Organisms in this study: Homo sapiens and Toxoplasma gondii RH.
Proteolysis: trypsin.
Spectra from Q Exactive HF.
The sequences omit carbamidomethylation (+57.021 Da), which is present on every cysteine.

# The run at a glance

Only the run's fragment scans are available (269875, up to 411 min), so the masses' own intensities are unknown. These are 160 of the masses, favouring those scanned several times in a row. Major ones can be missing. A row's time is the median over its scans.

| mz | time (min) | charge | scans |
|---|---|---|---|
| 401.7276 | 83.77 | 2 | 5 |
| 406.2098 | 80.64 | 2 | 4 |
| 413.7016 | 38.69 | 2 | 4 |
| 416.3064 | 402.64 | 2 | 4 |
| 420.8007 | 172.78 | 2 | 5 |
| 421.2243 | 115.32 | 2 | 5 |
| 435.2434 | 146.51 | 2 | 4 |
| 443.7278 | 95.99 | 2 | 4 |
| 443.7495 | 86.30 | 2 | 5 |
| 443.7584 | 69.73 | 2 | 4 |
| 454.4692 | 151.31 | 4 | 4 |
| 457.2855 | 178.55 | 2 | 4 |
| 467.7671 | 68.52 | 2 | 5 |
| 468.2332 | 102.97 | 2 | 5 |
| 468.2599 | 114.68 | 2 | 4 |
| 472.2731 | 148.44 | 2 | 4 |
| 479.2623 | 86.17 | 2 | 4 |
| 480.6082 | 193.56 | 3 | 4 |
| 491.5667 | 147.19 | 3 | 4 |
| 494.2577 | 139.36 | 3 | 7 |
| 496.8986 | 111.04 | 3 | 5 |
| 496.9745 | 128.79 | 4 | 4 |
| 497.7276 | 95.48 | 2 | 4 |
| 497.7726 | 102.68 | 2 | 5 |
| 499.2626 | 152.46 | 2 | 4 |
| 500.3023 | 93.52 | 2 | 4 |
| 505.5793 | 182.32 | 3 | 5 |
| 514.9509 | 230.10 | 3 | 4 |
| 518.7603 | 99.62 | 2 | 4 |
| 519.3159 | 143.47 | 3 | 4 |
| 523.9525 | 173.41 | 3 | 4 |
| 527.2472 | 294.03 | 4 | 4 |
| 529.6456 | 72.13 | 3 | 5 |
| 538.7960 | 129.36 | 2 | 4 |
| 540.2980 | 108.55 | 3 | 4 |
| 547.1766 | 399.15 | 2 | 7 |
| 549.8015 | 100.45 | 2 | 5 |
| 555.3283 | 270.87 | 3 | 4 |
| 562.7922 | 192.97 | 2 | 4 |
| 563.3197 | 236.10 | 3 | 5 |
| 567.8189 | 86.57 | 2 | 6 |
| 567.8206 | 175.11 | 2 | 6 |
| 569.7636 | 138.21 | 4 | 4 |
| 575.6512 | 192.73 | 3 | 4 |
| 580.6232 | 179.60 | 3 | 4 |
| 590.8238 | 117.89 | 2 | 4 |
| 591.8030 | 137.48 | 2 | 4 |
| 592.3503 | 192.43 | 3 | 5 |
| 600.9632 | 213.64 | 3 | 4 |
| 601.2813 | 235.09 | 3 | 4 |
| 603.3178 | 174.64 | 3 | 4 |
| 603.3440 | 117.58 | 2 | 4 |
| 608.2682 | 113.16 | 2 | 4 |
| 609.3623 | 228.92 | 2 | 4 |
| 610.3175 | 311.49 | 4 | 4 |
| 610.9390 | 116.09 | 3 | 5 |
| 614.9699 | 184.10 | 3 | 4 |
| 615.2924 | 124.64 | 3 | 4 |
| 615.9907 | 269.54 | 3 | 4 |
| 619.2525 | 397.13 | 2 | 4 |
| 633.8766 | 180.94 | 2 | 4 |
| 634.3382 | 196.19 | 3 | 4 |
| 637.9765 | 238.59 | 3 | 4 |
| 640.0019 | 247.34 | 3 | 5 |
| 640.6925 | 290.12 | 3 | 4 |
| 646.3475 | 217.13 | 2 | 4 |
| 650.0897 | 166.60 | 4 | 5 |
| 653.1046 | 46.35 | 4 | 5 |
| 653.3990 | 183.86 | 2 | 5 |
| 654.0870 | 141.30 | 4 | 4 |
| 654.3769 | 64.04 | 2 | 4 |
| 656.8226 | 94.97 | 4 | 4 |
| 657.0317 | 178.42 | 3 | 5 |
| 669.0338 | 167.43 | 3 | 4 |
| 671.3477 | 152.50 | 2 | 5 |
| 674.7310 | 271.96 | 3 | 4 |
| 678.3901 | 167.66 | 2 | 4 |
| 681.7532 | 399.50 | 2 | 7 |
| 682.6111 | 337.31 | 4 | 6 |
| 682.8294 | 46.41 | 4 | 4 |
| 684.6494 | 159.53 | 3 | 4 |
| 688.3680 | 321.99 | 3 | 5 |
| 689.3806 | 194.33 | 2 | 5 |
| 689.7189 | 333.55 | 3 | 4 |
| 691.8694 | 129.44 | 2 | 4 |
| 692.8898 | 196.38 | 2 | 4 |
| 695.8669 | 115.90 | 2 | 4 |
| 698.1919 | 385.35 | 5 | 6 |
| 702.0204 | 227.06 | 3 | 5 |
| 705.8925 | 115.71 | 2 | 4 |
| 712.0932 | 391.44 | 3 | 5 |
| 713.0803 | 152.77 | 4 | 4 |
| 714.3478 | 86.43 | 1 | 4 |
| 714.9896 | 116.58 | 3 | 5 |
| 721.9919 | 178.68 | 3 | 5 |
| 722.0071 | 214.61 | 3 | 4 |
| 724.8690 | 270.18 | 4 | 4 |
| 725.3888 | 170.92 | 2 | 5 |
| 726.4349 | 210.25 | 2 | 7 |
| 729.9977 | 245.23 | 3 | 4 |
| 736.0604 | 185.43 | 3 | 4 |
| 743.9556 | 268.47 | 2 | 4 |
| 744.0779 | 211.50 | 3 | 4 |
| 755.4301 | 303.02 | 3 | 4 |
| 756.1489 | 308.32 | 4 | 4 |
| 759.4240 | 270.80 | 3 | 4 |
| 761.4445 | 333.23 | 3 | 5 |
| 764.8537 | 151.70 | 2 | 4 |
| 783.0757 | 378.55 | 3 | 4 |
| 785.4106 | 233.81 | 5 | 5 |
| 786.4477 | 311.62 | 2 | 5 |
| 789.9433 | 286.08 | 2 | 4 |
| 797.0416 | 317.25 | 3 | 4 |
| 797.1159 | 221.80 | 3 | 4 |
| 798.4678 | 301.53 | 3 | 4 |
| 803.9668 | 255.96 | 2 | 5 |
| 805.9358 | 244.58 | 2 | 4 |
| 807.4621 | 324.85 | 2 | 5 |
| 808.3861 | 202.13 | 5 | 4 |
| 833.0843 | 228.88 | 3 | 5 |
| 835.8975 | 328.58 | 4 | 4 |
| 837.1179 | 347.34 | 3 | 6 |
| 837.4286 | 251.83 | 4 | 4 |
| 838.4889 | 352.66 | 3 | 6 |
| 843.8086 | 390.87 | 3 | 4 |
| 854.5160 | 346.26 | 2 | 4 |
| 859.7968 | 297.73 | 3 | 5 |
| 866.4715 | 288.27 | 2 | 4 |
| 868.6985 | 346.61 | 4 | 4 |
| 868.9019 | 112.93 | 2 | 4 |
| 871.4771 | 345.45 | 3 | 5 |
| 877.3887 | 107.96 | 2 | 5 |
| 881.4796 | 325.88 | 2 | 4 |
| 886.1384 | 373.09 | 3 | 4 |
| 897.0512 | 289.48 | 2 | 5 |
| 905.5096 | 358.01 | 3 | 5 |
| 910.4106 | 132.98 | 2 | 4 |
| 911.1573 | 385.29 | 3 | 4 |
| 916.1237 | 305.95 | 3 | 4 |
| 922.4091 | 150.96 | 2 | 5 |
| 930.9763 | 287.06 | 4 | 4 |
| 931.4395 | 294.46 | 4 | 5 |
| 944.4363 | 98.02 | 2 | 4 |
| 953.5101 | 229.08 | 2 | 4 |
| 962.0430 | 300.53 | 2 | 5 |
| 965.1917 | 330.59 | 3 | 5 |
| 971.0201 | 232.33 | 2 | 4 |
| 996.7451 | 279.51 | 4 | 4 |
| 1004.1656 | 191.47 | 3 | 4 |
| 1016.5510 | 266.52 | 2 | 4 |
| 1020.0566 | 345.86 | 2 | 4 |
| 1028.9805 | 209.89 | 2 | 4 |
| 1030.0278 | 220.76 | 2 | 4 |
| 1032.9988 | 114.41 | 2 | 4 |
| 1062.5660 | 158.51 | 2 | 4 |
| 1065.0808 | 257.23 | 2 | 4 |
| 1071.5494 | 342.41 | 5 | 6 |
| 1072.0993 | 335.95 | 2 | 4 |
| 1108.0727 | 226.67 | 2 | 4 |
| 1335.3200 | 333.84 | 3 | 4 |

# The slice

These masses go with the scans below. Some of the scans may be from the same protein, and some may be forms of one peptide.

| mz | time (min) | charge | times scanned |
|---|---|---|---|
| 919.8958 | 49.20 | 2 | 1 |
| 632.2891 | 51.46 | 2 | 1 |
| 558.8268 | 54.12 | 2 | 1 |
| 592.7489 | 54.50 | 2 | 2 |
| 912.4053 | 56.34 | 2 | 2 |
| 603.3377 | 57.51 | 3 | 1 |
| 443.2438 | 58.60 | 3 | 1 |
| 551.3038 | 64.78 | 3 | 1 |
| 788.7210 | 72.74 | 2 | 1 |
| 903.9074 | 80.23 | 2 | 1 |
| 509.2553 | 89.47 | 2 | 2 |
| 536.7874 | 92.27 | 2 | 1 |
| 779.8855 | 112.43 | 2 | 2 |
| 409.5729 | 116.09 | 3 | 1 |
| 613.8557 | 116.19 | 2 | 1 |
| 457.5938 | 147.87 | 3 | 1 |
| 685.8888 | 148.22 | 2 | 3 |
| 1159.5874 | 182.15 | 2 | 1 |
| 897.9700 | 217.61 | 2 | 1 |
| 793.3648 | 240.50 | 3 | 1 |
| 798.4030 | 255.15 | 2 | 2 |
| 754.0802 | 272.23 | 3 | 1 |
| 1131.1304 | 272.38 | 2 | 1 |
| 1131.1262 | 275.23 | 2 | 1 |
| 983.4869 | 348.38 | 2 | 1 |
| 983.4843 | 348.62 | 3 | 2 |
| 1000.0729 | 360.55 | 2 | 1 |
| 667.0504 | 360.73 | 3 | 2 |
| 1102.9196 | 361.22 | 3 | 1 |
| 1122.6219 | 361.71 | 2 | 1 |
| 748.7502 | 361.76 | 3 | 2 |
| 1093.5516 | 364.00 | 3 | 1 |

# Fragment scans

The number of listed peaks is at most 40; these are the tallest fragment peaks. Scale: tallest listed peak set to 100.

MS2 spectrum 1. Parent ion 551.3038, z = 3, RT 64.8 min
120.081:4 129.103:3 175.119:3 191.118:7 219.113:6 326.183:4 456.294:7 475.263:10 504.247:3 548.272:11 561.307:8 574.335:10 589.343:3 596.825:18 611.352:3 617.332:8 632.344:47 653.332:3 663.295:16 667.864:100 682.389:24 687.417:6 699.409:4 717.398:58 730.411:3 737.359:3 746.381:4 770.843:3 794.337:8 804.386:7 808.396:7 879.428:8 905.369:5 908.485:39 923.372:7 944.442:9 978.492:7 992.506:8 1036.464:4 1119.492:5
Likeliest peptide: AFVAAAGRPEPELPAR
Confidence in the match: 0.99
Other candidates: none close
Peak annotations: 667.864 -> y13(2+), 717.398 -> y14(2+), 632.344 -> y12(2+), 908.485 -> y8, 682.389 -> y6, 596.825 -> y11(2+), 561.307 -> y10(2+), 456.294 -> y4, 191.118 -> a2, 219.113 -> b2, 120.081 -> Imm-F, 326.183 -> y3-17, 175.119 -> y1
Probable co-eluting peptide: IDKLM(+15.99)IEMDGTENK [z=3] - 548.272 -> y5, 617.332 -> b5, 663.295 -> y6, 794.337 -> y7, 1036.464 -> y9

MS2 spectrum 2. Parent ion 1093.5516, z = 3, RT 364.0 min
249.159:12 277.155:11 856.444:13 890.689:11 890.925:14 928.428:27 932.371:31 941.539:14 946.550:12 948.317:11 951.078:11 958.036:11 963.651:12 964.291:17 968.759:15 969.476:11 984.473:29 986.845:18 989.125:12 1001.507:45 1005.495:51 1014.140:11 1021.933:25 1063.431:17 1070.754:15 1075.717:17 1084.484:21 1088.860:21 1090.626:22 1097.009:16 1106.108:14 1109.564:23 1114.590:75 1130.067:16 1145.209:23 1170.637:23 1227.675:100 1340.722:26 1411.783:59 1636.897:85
Likeliest peptide: YLVTFSPLM(+15.99)DTQDDPQAIIIW(+31.99)DILTGHK
Confidence in the match: 0.30
Other candidates: something unlisted, 0.70
Peak annotations: 1227.675 -> y10, 1636.897 -> y14, 1114.590 -> y9, 1411.783 -> y12, 1001.507 -> y8, 984.473 -> y8-17, 249.159 -> a2, 277.155 -> b2

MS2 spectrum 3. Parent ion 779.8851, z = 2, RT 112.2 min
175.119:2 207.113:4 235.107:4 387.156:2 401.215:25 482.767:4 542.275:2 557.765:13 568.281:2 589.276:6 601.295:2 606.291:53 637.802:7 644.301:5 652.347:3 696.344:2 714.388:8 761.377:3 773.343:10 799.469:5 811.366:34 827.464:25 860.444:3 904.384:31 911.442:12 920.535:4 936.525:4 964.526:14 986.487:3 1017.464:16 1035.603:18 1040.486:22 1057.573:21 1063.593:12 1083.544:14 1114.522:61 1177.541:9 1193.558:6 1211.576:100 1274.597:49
Likeliest peptide: AYIPPIMEQDPER
Confidence in the match: 0.99
Other candidates: none close
Peak annotations: 1211.576 -> y10, 1114.522 -> y9, 606.291 -> y10(2+), 904.384 -> y7, 401.215 -> y3, 1017.464 -> y8, 557.765 -> y9(2+), 773.343 -> y6, 1193.558 -> y10-18, 644.301 -> y5, 235.107 -> b2, 207.113 -> a2, 175.119 -> y1, 696.344 -> internal-PPIMEQ, 568.281 -> internal-PPIME
Probable co-eluting peptide: RDDLTIIHVPHECVGYVTGR [z=3] - 601.295 -> b5, 652.347 -> y6, 827.464 -> b7, 911.442 -> y8, 964.526 -> b8, 1040.486 -> y9, 1063.593 -> b9, 1177.541 -> y10, 1274.597 -> y11

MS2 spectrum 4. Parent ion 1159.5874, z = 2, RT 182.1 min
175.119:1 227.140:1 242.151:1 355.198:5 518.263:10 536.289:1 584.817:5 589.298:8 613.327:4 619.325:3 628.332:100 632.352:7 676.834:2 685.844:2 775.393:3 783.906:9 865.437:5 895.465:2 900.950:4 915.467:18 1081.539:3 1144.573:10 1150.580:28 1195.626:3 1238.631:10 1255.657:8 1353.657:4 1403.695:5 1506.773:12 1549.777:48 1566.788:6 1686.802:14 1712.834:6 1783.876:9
Likeliest peptide: (+42.01)-ALQYAYPVDSPRPGESAIWR
Confidence in the match: 0.99
Other candidates: none close
Peak annotations: 628.332 -> y11(2+), 1549.777 -> y14-17, 1150.580 -> p-18(2+), 915.467 -> y8, 1686.802 -> b15, 1238.631 -> y11-17, 518.263 -> b4, 783.906 -> y14(2+), 1783.876 -> y16-17, 589.298 -> b5, 1255.657 -> y11, 632.352 -> y5, 1712.834 -> y15-17, 1403.695 -> b12, 355.198 -> b3, 584.817 -> y10(2+), 865.437 -> y15(2+), 1353.657 -> y12-17, 900.950 -> y16(2+), 619.325 -> y11-18(2+), 775.393 -> y14-17(2+), 685.844 -> y12(2+), 676.834 -> y12-18(2+), 175.119 -> y1, 242.151 -> internal-LQ, 227.140 -> b2

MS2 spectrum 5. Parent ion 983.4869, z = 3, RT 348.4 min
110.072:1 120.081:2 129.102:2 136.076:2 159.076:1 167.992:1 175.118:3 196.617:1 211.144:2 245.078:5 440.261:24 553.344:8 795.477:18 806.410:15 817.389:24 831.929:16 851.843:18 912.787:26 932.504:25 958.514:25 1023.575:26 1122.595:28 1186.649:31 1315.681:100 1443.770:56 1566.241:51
Likeliest peptide: SSDEEASSLEDELLKEYLDELLPAPR
Confidence in the match: 0.90
Other candidates: none close
Peak annotations: 1315.681 -> y11, 1443.770 -> y12, 1186.649 -> y10, 1023.575 -> y9, 440.261 -> y4, 817.389 -> b15(2+), 795.477 -> y7, 553.344 -> y5, 245.078 -> internal-DE, 175.118 -> y1, 136.076 -> Imm-Y, 211.144 -> internal-LP, 159.076 -> internal-AS

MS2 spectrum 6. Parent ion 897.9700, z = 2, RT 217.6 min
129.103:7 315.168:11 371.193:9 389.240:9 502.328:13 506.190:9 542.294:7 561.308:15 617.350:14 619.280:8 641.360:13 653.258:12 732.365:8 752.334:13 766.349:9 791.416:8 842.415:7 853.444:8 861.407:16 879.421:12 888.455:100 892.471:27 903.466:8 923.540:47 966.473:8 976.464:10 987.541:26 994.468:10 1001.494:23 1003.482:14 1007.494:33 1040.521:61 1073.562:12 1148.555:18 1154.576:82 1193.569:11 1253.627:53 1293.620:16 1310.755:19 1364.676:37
Likeliest peptide: AKDVQVFDFQDILEK
Confidence in the match: 0.99
Other candidates: none close
Peak annotations: 1154.576 -> y9, 1253.627 -> y10, 1364.676 -> y11-17, 1007.494 -> y8, 892.471 -> y7, 1293.620 -> b11, 617.350 -> y5, 502.328 -> y4, 641.360 -> b6, 315.168 -> b3, 389.240 -> y3, 506.190 -> internal-DFQD, 732.365 -> y12-17(2+), 903.466 -> b8, 853.444 -> y14-18(2+), 542.294 -> b5, 129.103 -> y1-18

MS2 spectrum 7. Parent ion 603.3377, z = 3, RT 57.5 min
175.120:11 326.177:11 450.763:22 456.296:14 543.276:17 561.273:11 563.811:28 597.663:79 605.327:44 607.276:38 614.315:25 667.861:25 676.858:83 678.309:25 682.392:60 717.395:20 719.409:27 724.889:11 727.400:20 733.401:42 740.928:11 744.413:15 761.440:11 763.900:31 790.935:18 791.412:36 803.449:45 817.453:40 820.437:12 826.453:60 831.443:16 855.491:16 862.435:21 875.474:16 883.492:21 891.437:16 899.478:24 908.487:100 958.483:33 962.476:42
Relative to scan 1, this peptide measures about 156.10 Da heavier. Recurring here: that scan's y1, y4, y6, y8, y13(2+) and y14(2+).
Likeliest peptide: RAFVAAAGRPEPELPAR
Confidence in the match: 0.99
Other candidates: none close
Peak annotations: 908.487 -> y8, 676.858 -> b13(2+), 597.663 -> p-17(3+), 682.392 -> y6, 826.453 -> y16(2+), 733.401 -> b14(2+), 817.453 -> b16(2+), 563.811 -> b11(2+), 667.861 -> y13(2+), 450.763 -> b9(2+), 883.492 -> b9-17, 727.400 -> b8-17, 717.395 -> y14(2+), 790.935 -> y15(2+), 744.413 -> b8, 456.296 -> y4, 724.889 -> b14-17(2+), 175.120 -> y1

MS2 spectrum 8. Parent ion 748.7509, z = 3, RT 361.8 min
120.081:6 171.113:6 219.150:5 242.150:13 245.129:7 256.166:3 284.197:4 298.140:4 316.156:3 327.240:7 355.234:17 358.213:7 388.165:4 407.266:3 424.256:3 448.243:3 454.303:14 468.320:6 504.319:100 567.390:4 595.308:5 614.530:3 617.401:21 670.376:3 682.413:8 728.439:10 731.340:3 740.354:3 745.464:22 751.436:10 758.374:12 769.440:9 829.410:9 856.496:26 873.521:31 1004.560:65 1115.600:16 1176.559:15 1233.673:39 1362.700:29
Likeliest peptide: VAALVLDSIETQMQQLPFLK
Confidence in the match: 0.99
Other candidates: none close
Peak annotations: 504.319 -> y4, 1004.560 -> y8, 1233.673 -> y10, 873.521 -> y7, 1362.700 -> y11, 856.496 -> y7-17, 745.464 -> y6, 617.401 -> y5, 355.234 -> b4, 1115.600 -> y9-17, 454.303 -> b5, 242.150 -> b3, 728.439 -> y6-17, 751.436 -> b8-18, 769.440 -> b8, 682.413 -> b7, 327.240 -> a4, 358.213 -> internal-LPF, 245.129 -> internal-PF, 171.113 -> b2, 120.081 -> Imm-F, 388.165 -> internal-QMQ, 567.390 -> b6, 284.197 -> internal-ALV, 407.266 -> y3, 256.166 -> internal-AAL

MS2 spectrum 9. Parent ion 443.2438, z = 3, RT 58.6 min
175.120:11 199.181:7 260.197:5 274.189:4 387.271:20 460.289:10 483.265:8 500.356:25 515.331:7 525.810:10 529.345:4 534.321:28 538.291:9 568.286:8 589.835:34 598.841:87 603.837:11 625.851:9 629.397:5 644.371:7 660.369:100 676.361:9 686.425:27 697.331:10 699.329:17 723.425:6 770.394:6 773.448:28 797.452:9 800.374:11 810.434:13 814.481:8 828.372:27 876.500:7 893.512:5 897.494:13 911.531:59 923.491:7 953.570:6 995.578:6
Likeliest peptide: MERPQGELLVR
Confidence in the match: 0.99
Other candidates: none close
Peak annotations: 598.841 -> y10(2+), 911.531 -> y8, 589.835 -> y10-18(2+), 534.321 -> y9(2+), 828.372 -> b7, 686.425 -> y6, 500.356 -> y4, 387.271 -> y3, 699.329 -> b6, 175.120 -> y1, 800.374 -> a7, 525.810 -> y9-17(2+), 797.452 -> y7-17, 814.481 -> y7, 629.397 -> y5, 893.512 -> y8-18, 274.189 -> y2

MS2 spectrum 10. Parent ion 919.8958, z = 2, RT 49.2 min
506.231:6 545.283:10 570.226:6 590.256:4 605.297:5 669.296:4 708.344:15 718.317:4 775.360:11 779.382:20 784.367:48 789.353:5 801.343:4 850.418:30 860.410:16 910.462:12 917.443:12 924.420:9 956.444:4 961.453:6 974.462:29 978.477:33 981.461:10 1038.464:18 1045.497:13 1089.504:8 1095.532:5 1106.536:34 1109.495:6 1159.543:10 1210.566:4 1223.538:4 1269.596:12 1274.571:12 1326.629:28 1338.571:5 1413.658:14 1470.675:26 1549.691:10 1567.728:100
Likeliest peptide: AGDGSLDNAGGPSAVM(+15.99)EM(+15.99)K
Confidence in the match: 0.90
Other candidates: none close
Peak annotations: 974.462 -> y10-64, 1038.464 -> y10, 1045.497 -> y11-64, 1274.571 -> y13-64, 1269.596 -> b15, 917.443 -> y9-64, 1159.543 -> y12-64, 924.420 -> y8, 570.226 -> y4, 1109.495 -> y11, 506.231 -> y4-64, 1338.571 -> y13, 605.297 -> y5-64, 789.353 -> y16-18(2+), 669.296 -> y5, 1223.538 -> y12, 801.343 -> b9

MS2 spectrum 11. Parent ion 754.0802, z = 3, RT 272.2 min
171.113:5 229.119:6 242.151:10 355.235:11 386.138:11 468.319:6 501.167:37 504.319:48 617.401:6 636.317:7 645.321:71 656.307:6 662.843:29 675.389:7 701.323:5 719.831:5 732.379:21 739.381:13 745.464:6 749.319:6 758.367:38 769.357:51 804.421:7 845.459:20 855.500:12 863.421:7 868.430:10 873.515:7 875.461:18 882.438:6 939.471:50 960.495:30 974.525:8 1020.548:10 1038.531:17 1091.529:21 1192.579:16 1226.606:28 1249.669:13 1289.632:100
Compared with scan 8, this peptide measures about 15.99 Da heavier. Shared peaks include that scan's b2, b3, b4, y4, y5, y6 and y7. Moved by the same mass: scan 8's y8 to 1020.548, y10 to 1249.669.
Likeliest peptide: VAALVLDSIETQM(+15.99)QQLPFLK
Confidence in the match: 0.90
Other candidates: none close
Peak annotations: 504.319 -> y4, 1249.669 -> y10, 355.235 -> b4, 1020.548 -> y8, 242.151 -> b3, 873.515 -> y7, 617.401 -> y5, 745.464 -> y6, 171.113 -> b2

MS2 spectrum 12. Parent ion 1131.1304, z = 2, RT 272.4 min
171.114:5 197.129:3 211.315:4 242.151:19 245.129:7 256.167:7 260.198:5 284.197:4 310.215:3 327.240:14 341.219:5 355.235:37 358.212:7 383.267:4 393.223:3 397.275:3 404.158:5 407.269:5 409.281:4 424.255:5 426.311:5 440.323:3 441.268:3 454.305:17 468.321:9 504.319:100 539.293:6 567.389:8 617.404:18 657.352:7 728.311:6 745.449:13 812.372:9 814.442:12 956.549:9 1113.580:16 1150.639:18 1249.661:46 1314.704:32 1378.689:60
Likeliest peptide: VAALVLDSIETQM(+15.99)QQLPFLK at M+1
Confidence in the match: 0.90
Other candidates: none close
Peak annotations: 504.319 -> y4, 1378.689 -> y11, 1249.661 -> y10, 355.235 -> b4, 1314.704 -> y11-64, 242.151 -> b3, 617.404 -> y5, 454.305 -> b5, 327.240 -> a4, 567.389 -> b6, 358.212 -> internal-LPF, 256.167 -> internal-AAL, 245.129 -> internal-PF, 260.198 -> y2, 407.269 -> y3, 426.311 -> a5, 171.114 -> b2, 404.158 -> internal-QM(+15.99)Q, 284.197 -> internal-ALV

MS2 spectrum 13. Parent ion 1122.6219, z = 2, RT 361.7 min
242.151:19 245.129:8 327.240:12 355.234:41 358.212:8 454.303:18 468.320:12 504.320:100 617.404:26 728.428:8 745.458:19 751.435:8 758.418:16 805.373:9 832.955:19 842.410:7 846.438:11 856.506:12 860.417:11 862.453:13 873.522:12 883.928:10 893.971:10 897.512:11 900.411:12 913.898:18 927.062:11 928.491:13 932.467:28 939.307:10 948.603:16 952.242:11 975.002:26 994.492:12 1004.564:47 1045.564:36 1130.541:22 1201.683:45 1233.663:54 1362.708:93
The same neutral mass as scan 8, at another charge and at about the same time. The peaks in common include that scan's b5, y4, y5, y6, y7, y8, y10 and y11.
Likeliest peptide: VAALVLDSIETQMQQLPFLK
Confidence in the match: 0.99
Other candidates: none close
Peak annotations: 504.320 -> y4, 1362.708 -> y11, 1233.663 -> y10, 1004.564 -> y8, 355.234 -> b4, 617.404 -> y5, 745.458 -> y6, 242.151 -> b3, 454.303 -> b5, 327.240 -> a4, 873.522 -> y7, 728.428 -> y6-17, 751.435 -> b8-18, 245.129 -> internal-PF, 358.212 -> internal-LPF

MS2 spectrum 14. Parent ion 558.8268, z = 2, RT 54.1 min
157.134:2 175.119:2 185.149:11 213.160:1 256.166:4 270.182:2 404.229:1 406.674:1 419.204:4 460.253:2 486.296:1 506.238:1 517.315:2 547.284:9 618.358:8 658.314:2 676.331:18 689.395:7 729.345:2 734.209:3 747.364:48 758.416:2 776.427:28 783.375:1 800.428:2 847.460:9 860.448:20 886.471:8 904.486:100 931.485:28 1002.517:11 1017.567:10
Likeliest peptide: VLGASATLQTR
Confidence in the match: 0.90
Other candidates: none close
Peak annotations: 904.486 -> y9, 776.427 -> y7, 1017.567 -> y10, 847.460 -> y8, 886.471 -> y9-18, 618.358 -> y5, 689.395 -> y6, 175.119 -> y1, 270.182 -> b3, 517.315 -> y4, 758.416 -> y7-18, 213.160 -> b2, 404.229 -> y3

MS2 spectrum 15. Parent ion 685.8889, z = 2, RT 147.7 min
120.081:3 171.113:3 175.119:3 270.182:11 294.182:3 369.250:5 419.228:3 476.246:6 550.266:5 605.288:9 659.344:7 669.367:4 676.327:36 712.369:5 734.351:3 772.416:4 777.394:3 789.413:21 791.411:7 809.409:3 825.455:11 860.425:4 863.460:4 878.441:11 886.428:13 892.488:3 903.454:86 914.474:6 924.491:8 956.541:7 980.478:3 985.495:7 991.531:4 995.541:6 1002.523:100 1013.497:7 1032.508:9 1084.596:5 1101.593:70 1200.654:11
Likeliest peptide: GLVVVNLAEETAR
Confidence in the match: 0.99
Other candidates: none close
Peak annotations: 1002.523 -> y9, 903.454 -> y8, 1101.593 -> y10, 676.327 -> y6, 789.413 -> y7, 886.428 -> y8-17, 270.182 -> b3, 1200.654 -> y11, 605.288 -> y5, 985.495 -> y9-17, 476.246 -> y4, 369.250 -> b4, 175.119 -> y1, 171.113 -> b2

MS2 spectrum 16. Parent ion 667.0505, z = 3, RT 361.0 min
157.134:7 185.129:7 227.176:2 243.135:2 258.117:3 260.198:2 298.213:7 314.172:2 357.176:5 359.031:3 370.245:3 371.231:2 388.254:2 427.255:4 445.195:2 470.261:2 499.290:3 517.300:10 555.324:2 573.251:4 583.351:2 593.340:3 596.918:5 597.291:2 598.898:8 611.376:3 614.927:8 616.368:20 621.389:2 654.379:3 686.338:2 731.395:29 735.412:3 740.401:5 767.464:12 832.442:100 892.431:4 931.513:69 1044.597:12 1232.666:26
Likeliest peptide: AILLEAGVSTLVTDVEQLK
Confidence in the match: 0.99
Other candidates: none close
Peak annotations: 832.442 -> y7, 931.513 -> y8, 731.395 -> y6, 1232.666 -> y11, 616.368 -> y5, 767.464 -> b8, 1044.597 -> y9, 517.300 -> y4, 157.134 -> a2, 298.213 -> b3, 185.129 -> b2, 357.176 -> internal-VEQ, 427.255 -> internal-LLEA, 370.245 -> y3-18, 499.290 -> y4-18, 611.376 -> b6, 388.254 -> y3, 470.261 -> internal-VEQL, 445.195 -> internal-TDVE, 227.176 -> internal-IL, 371.231 -> y3-17, 260.198 -> y2, 243.135 -> internal-LE, 314.172 -> internal-LEA

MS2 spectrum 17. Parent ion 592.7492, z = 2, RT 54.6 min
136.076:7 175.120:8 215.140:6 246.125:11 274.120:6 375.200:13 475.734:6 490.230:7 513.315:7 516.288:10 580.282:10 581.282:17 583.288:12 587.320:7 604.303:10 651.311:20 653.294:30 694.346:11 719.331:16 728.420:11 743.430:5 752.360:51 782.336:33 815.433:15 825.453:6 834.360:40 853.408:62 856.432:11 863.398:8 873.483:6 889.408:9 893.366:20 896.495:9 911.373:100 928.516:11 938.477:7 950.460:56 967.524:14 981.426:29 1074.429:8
Likeliest peptide: SWEEYDAER
Confidence in the match: 0.99
Other candidates: none close
Peak annotations: 911.373 -> y7, 782.336 -> y6, 653.294 -> y5, 893.366 -> y7-18, 375.200 -> y3, 246.125 -> a2, 175.120 -> y1, 136.076 -> Imm-Y, 490.230 -> y4, 274.120 -> b2

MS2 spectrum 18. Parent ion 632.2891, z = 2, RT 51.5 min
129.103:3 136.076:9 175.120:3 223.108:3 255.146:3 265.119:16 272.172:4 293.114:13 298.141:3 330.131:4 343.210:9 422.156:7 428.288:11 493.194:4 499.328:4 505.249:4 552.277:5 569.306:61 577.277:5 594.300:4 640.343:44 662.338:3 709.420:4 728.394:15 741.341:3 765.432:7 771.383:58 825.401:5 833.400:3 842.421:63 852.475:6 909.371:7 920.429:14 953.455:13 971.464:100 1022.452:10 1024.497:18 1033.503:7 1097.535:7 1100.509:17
Likeliest peptide: YEEAMAPEAPR
Confidence in the match: 0.99
Other candidates: none close
Peak annotations: 971.464 -> y9, 842.421 -> y8, 569.306 -> y5, 771.383 -> y7, 640.343 -> y6, 1100.509 -> y10, 265.119 -> a2, 953.455 -> y9-18, 293.114 -> b2, 343.210 -> y3, 136.076 -> Imm-Y, 422.156 -> b3, 552.277 -> y5-17, 825.401 -> y8-17, 493.194 -> b4, 330.131 -> internal-EEA, 272.172 -> y2, 175.120 -> y1, 298.141 -> internal-APE, 255.146 -> y2-17

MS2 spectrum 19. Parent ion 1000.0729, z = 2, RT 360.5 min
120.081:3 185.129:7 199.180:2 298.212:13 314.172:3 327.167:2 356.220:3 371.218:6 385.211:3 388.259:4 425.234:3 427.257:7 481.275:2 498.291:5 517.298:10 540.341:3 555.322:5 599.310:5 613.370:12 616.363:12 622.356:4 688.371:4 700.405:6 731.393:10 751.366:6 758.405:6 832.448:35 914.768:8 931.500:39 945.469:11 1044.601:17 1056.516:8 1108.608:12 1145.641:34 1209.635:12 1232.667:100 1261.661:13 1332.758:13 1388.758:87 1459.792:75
Same neutral mass as scan 16, in a different charge state and at about the same time. The peaks in common include that scan's y3, y4, y5, y6, y7, y8, y9 and y11.
Likeliest peptide: AILLEAGVSTLVTDVEQLK
Confidence in the match: 0.98
Other candidates: none close
Peak annotations: 1232.667 -> y11, 1388.758 -> y13, 1459.792 -> y14, 931.500 -> y8, 832.448 -> y7, 1145.641 -> y10, 1044.601 -> y9, 298.212 -> b3, 616.363 -> y5, 517.298 -> y4, 731.393 -> y6, 185.129 -> b2, 427.257 -> internal-LLEA, 388.259 -> y3, 540.341 -> b5, 314.172 -> internal-LEA, 356.220 -> internal-LLE

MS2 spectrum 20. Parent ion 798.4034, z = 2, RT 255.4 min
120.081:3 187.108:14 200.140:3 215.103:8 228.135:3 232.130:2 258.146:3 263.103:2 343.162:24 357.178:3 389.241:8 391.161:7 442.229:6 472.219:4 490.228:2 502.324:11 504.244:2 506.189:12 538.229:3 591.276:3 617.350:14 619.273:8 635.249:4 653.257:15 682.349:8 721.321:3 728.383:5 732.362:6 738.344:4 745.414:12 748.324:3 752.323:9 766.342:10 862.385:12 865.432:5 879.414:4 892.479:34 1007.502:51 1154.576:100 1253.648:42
Relative to scan 6, the neutral mass is about 199.13 Da lighter. Recurring here: that scan's y3, y4, y5, y7, y8, y9 and y10. Shifted by that mass: that scan's b5 to 343.162 (b3 here), b6 to 442.229 (b4 here).
Likeliest peptide: DVQVFDFQDILEK
Confidence in the match: 0.99
Other candidates: none close
Peak annotations: 1154.576 -> y9, 1007.502 -> y8, 1253.648 -> y10, 892.479 -> y7, 343.162 -> b3, 617.350 -> y5, 187.108 -> a2, 506.189 -> internal-DFQD, 745.414 -> y6, 502.324 -> y4, 389.241 -> y3, 682.349 -> y11-18(2+), 215.103 -> b2, 391.161 -> internal-DFQ, 442.229 -> b4, 728.383 -> y6-17, 200.140 -> internal-VQ-28, 120.081 -> Imm-F, 228.135 -> internal-VQ, 357.178 -> internal-QDI, 538.229 -> internal-FDFQ, 258.146 -> y2-18, 504.244 -> internal-FQDI, 490.228 -> internal-QVFD, 263.103 -> internal-FD

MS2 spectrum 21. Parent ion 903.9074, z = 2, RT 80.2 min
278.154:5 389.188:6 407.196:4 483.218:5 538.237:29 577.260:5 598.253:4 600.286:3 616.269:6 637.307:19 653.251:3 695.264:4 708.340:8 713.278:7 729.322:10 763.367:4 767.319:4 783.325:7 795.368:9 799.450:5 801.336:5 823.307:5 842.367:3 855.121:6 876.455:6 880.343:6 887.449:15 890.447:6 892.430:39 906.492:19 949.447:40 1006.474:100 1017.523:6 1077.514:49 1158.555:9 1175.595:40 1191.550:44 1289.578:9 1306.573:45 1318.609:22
Against scan 10, this peptide measures about 31.98 Da lighter. The peaks in common include scan 10's b9. Shifted by that mass: scan 10's y4 to 538.237, y5 to 637.307, y8 to 892.430, y10 to 1006.474, y11 to 1077.514.
Likeliest peptide: AGDGSLDNAGGPSAVMEMK
Confidence in the match: 0.99
Other candidates: none close
Peak annotations: 1006.474 -> y10, 1077.514 -> y11, 1306.573 -> y13, 1191.550 -> y12, 949.447 -> y9, 892.430 -> y8, 538.237 -> y4, 637.307 -> y5, 795.368 -> y7, 708.340 -> y6, 713.278 -> b8-17, 783.325 -> b9-18, 616.269 -> b7, 389.188 -> y3-18, 483.218 -> b6-18, 801.336 -> b9, 278.154 -> y2, 407.196 -> y3, 598.253 -> b7-18

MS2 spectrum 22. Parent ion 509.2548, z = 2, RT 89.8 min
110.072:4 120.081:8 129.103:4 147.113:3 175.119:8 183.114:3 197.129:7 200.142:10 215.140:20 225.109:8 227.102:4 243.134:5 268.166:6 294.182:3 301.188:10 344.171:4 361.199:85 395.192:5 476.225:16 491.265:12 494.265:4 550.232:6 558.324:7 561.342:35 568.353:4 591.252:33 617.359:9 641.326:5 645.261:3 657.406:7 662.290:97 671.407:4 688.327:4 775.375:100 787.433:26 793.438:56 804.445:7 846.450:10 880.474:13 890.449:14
Likeliest peptide: ELLADDWR
Confidence in the match: 0.99
Other candidates: none close
Peak annotations: 775.375 -> y6, 662.290 -> y5, 361.199 -> y2, 591.252 -> y4, 215.140 -> a2, 476.225 -> y3, 175.119 -> y1, 243.134 -> b2, 344.171 -> y2-17, 645.261 -> y5-17

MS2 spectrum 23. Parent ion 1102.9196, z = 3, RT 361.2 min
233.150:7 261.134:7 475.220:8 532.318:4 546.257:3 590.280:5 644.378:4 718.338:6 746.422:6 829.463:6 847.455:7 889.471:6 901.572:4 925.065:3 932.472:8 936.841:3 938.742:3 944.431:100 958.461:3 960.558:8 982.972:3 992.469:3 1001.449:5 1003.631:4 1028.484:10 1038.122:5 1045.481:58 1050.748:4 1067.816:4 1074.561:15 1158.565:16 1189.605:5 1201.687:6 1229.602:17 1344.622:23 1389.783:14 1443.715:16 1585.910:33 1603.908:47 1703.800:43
Likeliest peptide: FLAQALPLAHLVDTLPYVDALTPEQNEEAK
Confidence in the match: 0.90
Other candidates: none close
Peak annotations: 944.431 -> y8, 1045.481 -> y9, 1603.908 -> b15, 1703.800 -> y15, 1585.910 -> b15-18, 1344.622 -> y12, 1229.602 -> y11, 1158.565 -> y10, 1443.715 -> y13, 1389.783 -> b13, 475.220 -> internal-PYVD, 718.338 -> y6, 590.280 -> y5, 644.378 -> b6, 546.257 -> internal-PYVDA

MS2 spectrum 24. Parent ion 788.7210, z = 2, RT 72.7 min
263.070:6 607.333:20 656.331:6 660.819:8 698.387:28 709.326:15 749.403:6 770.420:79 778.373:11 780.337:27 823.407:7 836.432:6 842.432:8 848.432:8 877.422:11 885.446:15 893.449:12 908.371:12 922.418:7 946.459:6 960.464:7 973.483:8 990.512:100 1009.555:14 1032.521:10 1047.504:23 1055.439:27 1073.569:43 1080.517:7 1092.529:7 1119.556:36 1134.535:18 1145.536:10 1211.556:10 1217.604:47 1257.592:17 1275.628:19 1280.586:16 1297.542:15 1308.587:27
Likeliest peptide: none found
A peptide near this m/z would explain some peaks: LCALAEETAEGVEPGSAAPTPHR [z=3] - 607.333 -> y5, 749.403 -> y7, 836.432 -> y8, 990.512 -> y10, 1119.556 -> y11

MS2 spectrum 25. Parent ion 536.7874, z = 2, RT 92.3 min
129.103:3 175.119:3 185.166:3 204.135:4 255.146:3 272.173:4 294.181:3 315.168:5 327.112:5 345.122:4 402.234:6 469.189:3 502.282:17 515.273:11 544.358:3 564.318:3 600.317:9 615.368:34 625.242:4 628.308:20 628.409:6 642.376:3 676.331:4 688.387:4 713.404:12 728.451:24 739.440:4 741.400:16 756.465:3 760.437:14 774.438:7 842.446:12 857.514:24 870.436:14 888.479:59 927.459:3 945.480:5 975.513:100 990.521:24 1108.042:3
Likeliest peptide: PSCLIMVPR
Confidence in the match: 0.99
Other candidates: none close
Peak annotations: 975.513 -> y8, 888.479 -> y7, 615.368 -> y5, 728.451 -> y6, 502.282 -> y4, 327.112 -> b3-18, 345.122 -> b3, 272.173 -> y2, 175.119 -> y1, 255.146 -> y2-17

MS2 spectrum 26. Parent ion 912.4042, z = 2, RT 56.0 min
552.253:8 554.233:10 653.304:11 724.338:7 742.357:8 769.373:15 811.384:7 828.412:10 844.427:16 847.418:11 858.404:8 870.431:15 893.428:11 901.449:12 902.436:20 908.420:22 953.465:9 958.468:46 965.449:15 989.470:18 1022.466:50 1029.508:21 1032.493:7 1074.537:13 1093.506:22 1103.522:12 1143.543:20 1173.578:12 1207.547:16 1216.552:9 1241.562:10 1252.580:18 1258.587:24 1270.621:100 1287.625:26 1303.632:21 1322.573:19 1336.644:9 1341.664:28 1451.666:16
Likeliest peptide: AGDGSLDNAGGPSAVMEM(+15.99)K at M+1
Confidence in the match: 0.50
Other candidates: AGDGSLDNAGGPSAVM(+15.99)EMK at M+1, 0.50
Peak annotations, taking the likeliest candidate: 1022.466 -> y10, 958.468 -> y10-64, 1093.506 -> y11, 908.420 -> y8, 1029.508 -> y11-64, 1143.543 -> y12-64, 1322.573 -> y13, 1207.547 -> y12, 844.427 -> y8-64, 965.449 -> y9, 901.449 -> y9-64, 653.304 -> y5, 554.233 -> y4, 724.338 -> y6

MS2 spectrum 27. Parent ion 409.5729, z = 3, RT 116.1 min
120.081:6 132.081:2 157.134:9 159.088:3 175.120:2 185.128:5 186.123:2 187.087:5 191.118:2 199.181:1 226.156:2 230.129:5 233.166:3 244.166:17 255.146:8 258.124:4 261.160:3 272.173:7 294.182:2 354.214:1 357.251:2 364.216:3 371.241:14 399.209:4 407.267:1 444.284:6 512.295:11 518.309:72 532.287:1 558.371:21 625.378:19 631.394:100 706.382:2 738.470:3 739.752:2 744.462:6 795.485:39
Likeliest peptide: FANVGILLHSR
Confidence in the match: 0.99
Other candidates: none close
Peak annotations: 795.485 -> y7, 625.378 -> y5, 512.295 -> y4, 120.081 -> Imm-F, 399.209 -> y3, 738.470 -> y6, 175.120 -> y1, 191.118 -> a2

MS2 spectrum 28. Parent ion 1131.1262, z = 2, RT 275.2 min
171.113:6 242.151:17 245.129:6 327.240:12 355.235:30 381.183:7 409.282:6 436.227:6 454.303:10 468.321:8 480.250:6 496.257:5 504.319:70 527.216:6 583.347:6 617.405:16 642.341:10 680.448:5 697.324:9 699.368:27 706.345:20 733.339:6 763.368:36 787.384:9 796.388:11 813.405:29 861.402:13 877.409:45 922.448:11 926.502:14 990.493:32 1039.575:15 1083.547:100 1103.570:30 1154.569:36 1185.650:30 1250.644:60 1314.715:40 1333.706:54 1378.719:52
Likeliest peptide: VAALVLDSIETQM(+15.99)QQLPFLK at M+1
Confidence in the match: 0.85
Other candidates: something unlisted, 0.15
Peak annotations: 504.319 -> y4, 1378.719 -> y11, 1314.715 -> y11-64, 355.235 -> b4, 242.151 -> b3, 617.405 -> y5, 327.240 -> a4, 454.303 -> b5, 171.113 -> b2

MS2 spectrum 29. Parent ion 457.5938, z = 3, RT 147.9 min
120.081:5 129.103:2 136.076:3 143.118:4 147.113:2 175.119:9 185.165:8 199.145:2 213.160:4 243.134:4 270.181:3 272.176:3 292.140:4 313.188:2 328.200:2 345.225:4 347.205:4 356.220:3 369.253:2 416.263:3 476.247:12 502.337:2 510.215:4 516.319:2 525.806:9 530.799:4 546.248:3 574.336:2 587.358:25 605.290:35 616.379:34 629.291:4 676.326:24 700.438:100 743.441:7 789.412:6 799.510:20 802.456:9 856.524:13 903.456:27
The same neutral mass as scan 15, in a different charge state and at about the same time. The peaks in common include scan 15's b3, b4, y1, y4, y5, y6, y7 and y8.
Likeliest peptide: GLVVVNLAEETAR
Confidence in the match: 0.99
Other candidates: none close
Peak annotations: 605.290 -> y5, 903.456 -> y8, 676.326 -> y6, 476.247 -> y4, 175.119 -> y1, 789.412 -> y7, 347.205 -> y3, 143.118 -> a2, 270.181 -> b3, 313.188 -> internal-VVN, 369.253 -> b4

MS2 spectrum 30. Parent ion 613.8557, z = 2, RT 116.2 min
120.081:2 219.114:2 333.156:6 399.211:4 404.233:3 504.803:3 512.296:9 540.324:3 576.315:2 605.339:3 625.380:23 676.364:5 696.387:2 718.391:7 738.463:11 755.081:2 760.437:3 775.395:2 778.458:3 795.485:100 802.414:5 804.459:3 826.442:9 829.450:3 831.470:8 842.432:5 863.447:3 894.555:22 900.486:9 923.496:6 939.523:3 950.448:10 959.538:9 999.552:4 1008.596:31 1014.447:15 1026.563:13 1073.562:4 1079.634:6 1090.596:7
The same neutral mass as scan 27, at another charge and at about the same time. Recurring here: scan 27's y3, y4, y5, y6 and y7.
Likeliest peptide: FANVGILLHSR
Confidence in the match: 0.99
Other candidates: none close
Peak annotations: 795.485 -> y7, 1008.596 -> y9, 625.380 -> y5, 894.555 -> y8, 738.463 -> y6, 512.296 -> y4, 1079.634 -> y10, 333.156 -> b3, 399.211 -> y3, 605.339 -> p-17(2+), 778.458 -> y7-17, 540.324 -> y10(2+), 504.803 -> y9(2+), 120.081 -> Imm-F, 219.114 -> b2

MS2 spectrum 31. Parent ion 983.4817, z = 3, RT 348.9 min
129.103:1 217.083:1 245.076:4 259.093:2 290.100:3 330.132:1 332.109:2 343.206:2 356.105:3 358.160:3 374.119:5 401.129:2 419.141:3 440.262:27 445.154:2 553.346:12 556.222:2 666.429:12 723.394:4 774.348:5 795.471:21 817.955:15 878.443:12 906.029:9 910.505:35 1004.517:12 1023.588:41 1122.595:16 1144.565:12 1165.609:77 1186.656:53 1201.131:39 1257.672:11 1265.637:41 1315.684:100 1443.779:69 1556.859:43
The same precursor as scan 5 and at about the same time. Recurring here: scan 5's y4, y5, y7, y9, y10, y11 and y12.
Likeliest peptide: SSDEEASSLEDELLKEYLDELLPAPR
Confidence in the match: 0.99
Other candidates: none close
Peak annotations: 1315.684 -> y11, 1165.609 -> y20(2+), 1443.779 -> y12, 1186.656 -> y10, 1556.859 -> y13, 1023.588 -> y9, 1265.637 -> y22(2+), 1201.131 -> y21(2+), 910.505 -> y8, 440.262 -> y4, 795.471 -> y7, 553.346 -> y5, 666.429 -> y6, 374.119 -> internal-DEE, 245.076 -> internal-DE, 358.160 -> internal-LED, 419.141 -> b4, 290.100 -> b3, 401.129 -> b4-18, 332.109 -> internal-SDE, 259.093 -> internal-EE, 343.206 -> y3, 445.154 -> internal-DEEA, 330.132 -> internal-EEA, 217.083 -> internal-DE-28

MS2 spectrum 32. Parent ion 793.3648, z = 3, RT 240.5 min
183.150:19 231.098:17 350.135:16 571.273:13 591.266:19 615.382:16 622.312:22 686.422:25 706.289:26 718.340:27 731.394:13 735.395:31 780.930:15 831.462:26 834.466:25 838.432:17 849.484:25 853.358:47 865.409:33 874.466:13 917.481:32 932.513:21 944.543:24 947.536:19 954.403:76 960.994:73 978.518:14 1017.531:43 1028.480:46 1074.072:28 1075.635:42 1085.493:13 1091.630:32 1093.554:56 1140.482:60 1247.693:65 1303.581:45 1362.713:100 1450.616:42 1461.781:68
Likeliest peptide: PLPTDKEFFYWTFDEADEK
Confidence in the match: 0.90
Other candidates: none close
Peak annotations: 954.403 -> y8, 1140.482 -> y9, 853.358 -> y7, 1450.616 -> y11, 718.340 -> internal-PTDKEF, 706.289 -> y6, 591.266 -> y5, 183.150 -> a2, 571.273 -> internal-PTDKE

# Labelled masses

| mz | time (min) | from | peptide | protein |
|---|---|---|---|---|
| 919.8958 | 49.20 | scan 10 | AGDGSLDNAGGPSAVM(+15.99)EM(+15.99)K | AMP-binding enzyme domain-containing protein (A0A125YRV1) |
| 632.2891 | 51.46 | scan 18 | YEEAMAPEAPR | AMP-binding enzyme domain-containing protein (A0A125YRV1) |
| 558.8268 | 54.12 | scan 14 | VLGASATLQTR | AMP-binding enzyme domain-containing protein (A0A125YRV1) |
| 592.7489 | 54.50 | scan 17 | SWEEYDAER | AMP-binding enzyme domain-containing protein (A0A125YRV1) |
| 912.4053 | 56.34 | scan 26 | AGDGSLDNAGGPSAVMEM(+15.99)K at M+1 (site uncertain) | AMP-binding enzyme domain-containing protein (A0A125YRV1) |
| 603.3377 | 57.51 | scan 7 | RAFVAAAGRPEPELPAR | AMP-binding enzyme domain-containing protein (A0A125YRV1) |
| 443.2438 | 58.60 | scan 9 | MERPQGELLVR | AMP-binding enzyme domain-containing protein (A0A125YRV1) |
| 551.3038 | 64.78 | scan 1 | AFVAAAGRPEPELPAR | AMP-binding enzyme domain-containing protein (A0A125YRV1) |
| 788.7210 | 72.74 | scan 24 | unknown | - |
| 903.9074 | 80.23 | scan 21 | AGDGSLDNAGGPSAVMEMK | AMP-binding enzyme domain-containing protein (A0A125YRV1) |
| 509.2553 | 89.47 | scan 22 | ELLADDWR | AMP-binding enzyme domain-containing protein (A0A125YRV1) |
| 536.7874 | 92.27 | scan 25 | PSCLIMVPR | AMP-binding enzyme domain-containing protein (A0A125YRV1) |
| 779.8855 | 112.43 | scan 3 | AYIPPIMEQDPER | AMP-binding enzyme domain-containing protein (A0A125YRV1) |
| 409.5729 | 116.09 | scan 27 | FANVGILLHSR | AMP-binding enzyme domain-containing protein (A0A125YRV1) |
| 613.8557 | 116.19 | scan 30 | FANVGILLHSR | AMP-binding enzyme domain-containing protein (A0A125YRV1) |
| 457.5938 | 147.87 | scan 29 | GLVVVNLAEETAR | AMP-binding enzyme domain-containing protein (A0A125YRV1) |
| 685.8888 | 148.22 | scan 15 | GLVVVNLAEETAR | AMP-binding enzyme domain-containing protein (A0A125YRV1) |
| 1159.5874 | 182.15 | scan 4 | (+42.01)-ALQYAYPVDSPRPGESAIWR | AMP-binding enzyme domain-containing protein (A0A125YRV1) |
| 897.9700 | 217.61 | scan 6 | AKDVQVFDFQDILEK | AMP-binding enzyme domain-containing protein (A0A125YRV1) |
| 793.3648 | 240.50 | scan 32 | PLPTDKEFFYWTFDEADEK | AMP-binding enzyme domain-containing protein (A0A125YRV1) |
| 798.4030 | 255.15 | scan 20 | DVQVFDFQDILEK | AMP-binding enzyme domain-containing protein (A0A125YRV1) |
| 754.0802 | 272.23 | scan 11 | VAALVLDSIETQM(+15.99)QQLPFLK | AMP-binding enzyme domain-containing protein (A0A125YRV1) |
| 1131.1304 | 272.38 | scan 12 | VAALVLDSIETQM(+15.99)QQLPFLK at M+1 | AMP-binding enzyme domain-containing protein (A0A125YRV1) |
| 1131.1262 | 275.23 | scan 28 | VAALVLDSIETQM(+15.99)QQLPFLK at M+1 | AMP-binding enzyme domain-containing protein (A0A125YRV1) |
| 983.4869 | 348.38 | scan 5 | SSDEEASSLEDELLKEYLDELLPAPR | Breast carcinoma amplified sequence protein 2 (V4YU10) |
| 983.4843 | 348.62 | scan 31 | SSDEEASSLEDELLKEYLDELLPAPR | Breast carcinoma amplified sequence protein 2 (V4YU10) |
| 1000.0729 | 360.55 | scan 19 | AILLEAGVSTLVTDVEQLK | AMP-binding enzyme domain-containing protein (A0A125YRV1) |
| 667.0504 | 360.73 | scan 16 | AILLEAGVSTLVTDVEQLK | AMP-binding enzyme domain-containing protein (A0A125YRV1) |
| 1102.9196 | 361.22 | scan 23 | FLAQALPLAHLVDTLPYVDALTPEQNEEAK | Breast carcinoma amplified sequence protein 2 (V4YU10) |
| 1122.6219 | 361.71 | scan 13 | VAALVLDSIETQMQQLPFLK | AMP-binding enzyme domain-containing protein (A0A125YRV1) |
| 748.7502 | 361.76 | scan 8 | VAALVLDSIETQMQQLPFLK | AMP-binding enzyme domain-containing protein (A0A125YRV1) |
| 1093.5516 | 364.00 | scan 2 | YLVTFSPLM(+15.99)DTQDDPQAIIIW(+31.99)DILTGHK (only a guess) | EIF3B, if the peptide is right |

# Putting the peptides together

- Scans 1, 3, 4, 6, 7, 8, 9, 10, 11, 12, 13, 14, 15, 16, 17, 18, 19, 20, 21, 22, 25, 26, 27, 28, 29, 30 and 32: 18 peptides of AMP-binding enzyme domain-containing protein (TGVEG_310080, A0A125YRV1, Toxoplasma gondii). These scans cover residues 2-21, 25-35, 96-114, 146-156, 188-206, 220-232, 253-267, 271-283, 363-370, 374-402, 418-434, 473-483, 536-554 and 557-576 of its 789 residues.
- Scans 5, 23 and 31: 2 peptides of Breast carcinoma amplified sequence protein 2 (BN1205_103480, V4YU10, Toxoplasma gondii). These scans cover residues 36-65 and 89-114 of its 359 residues.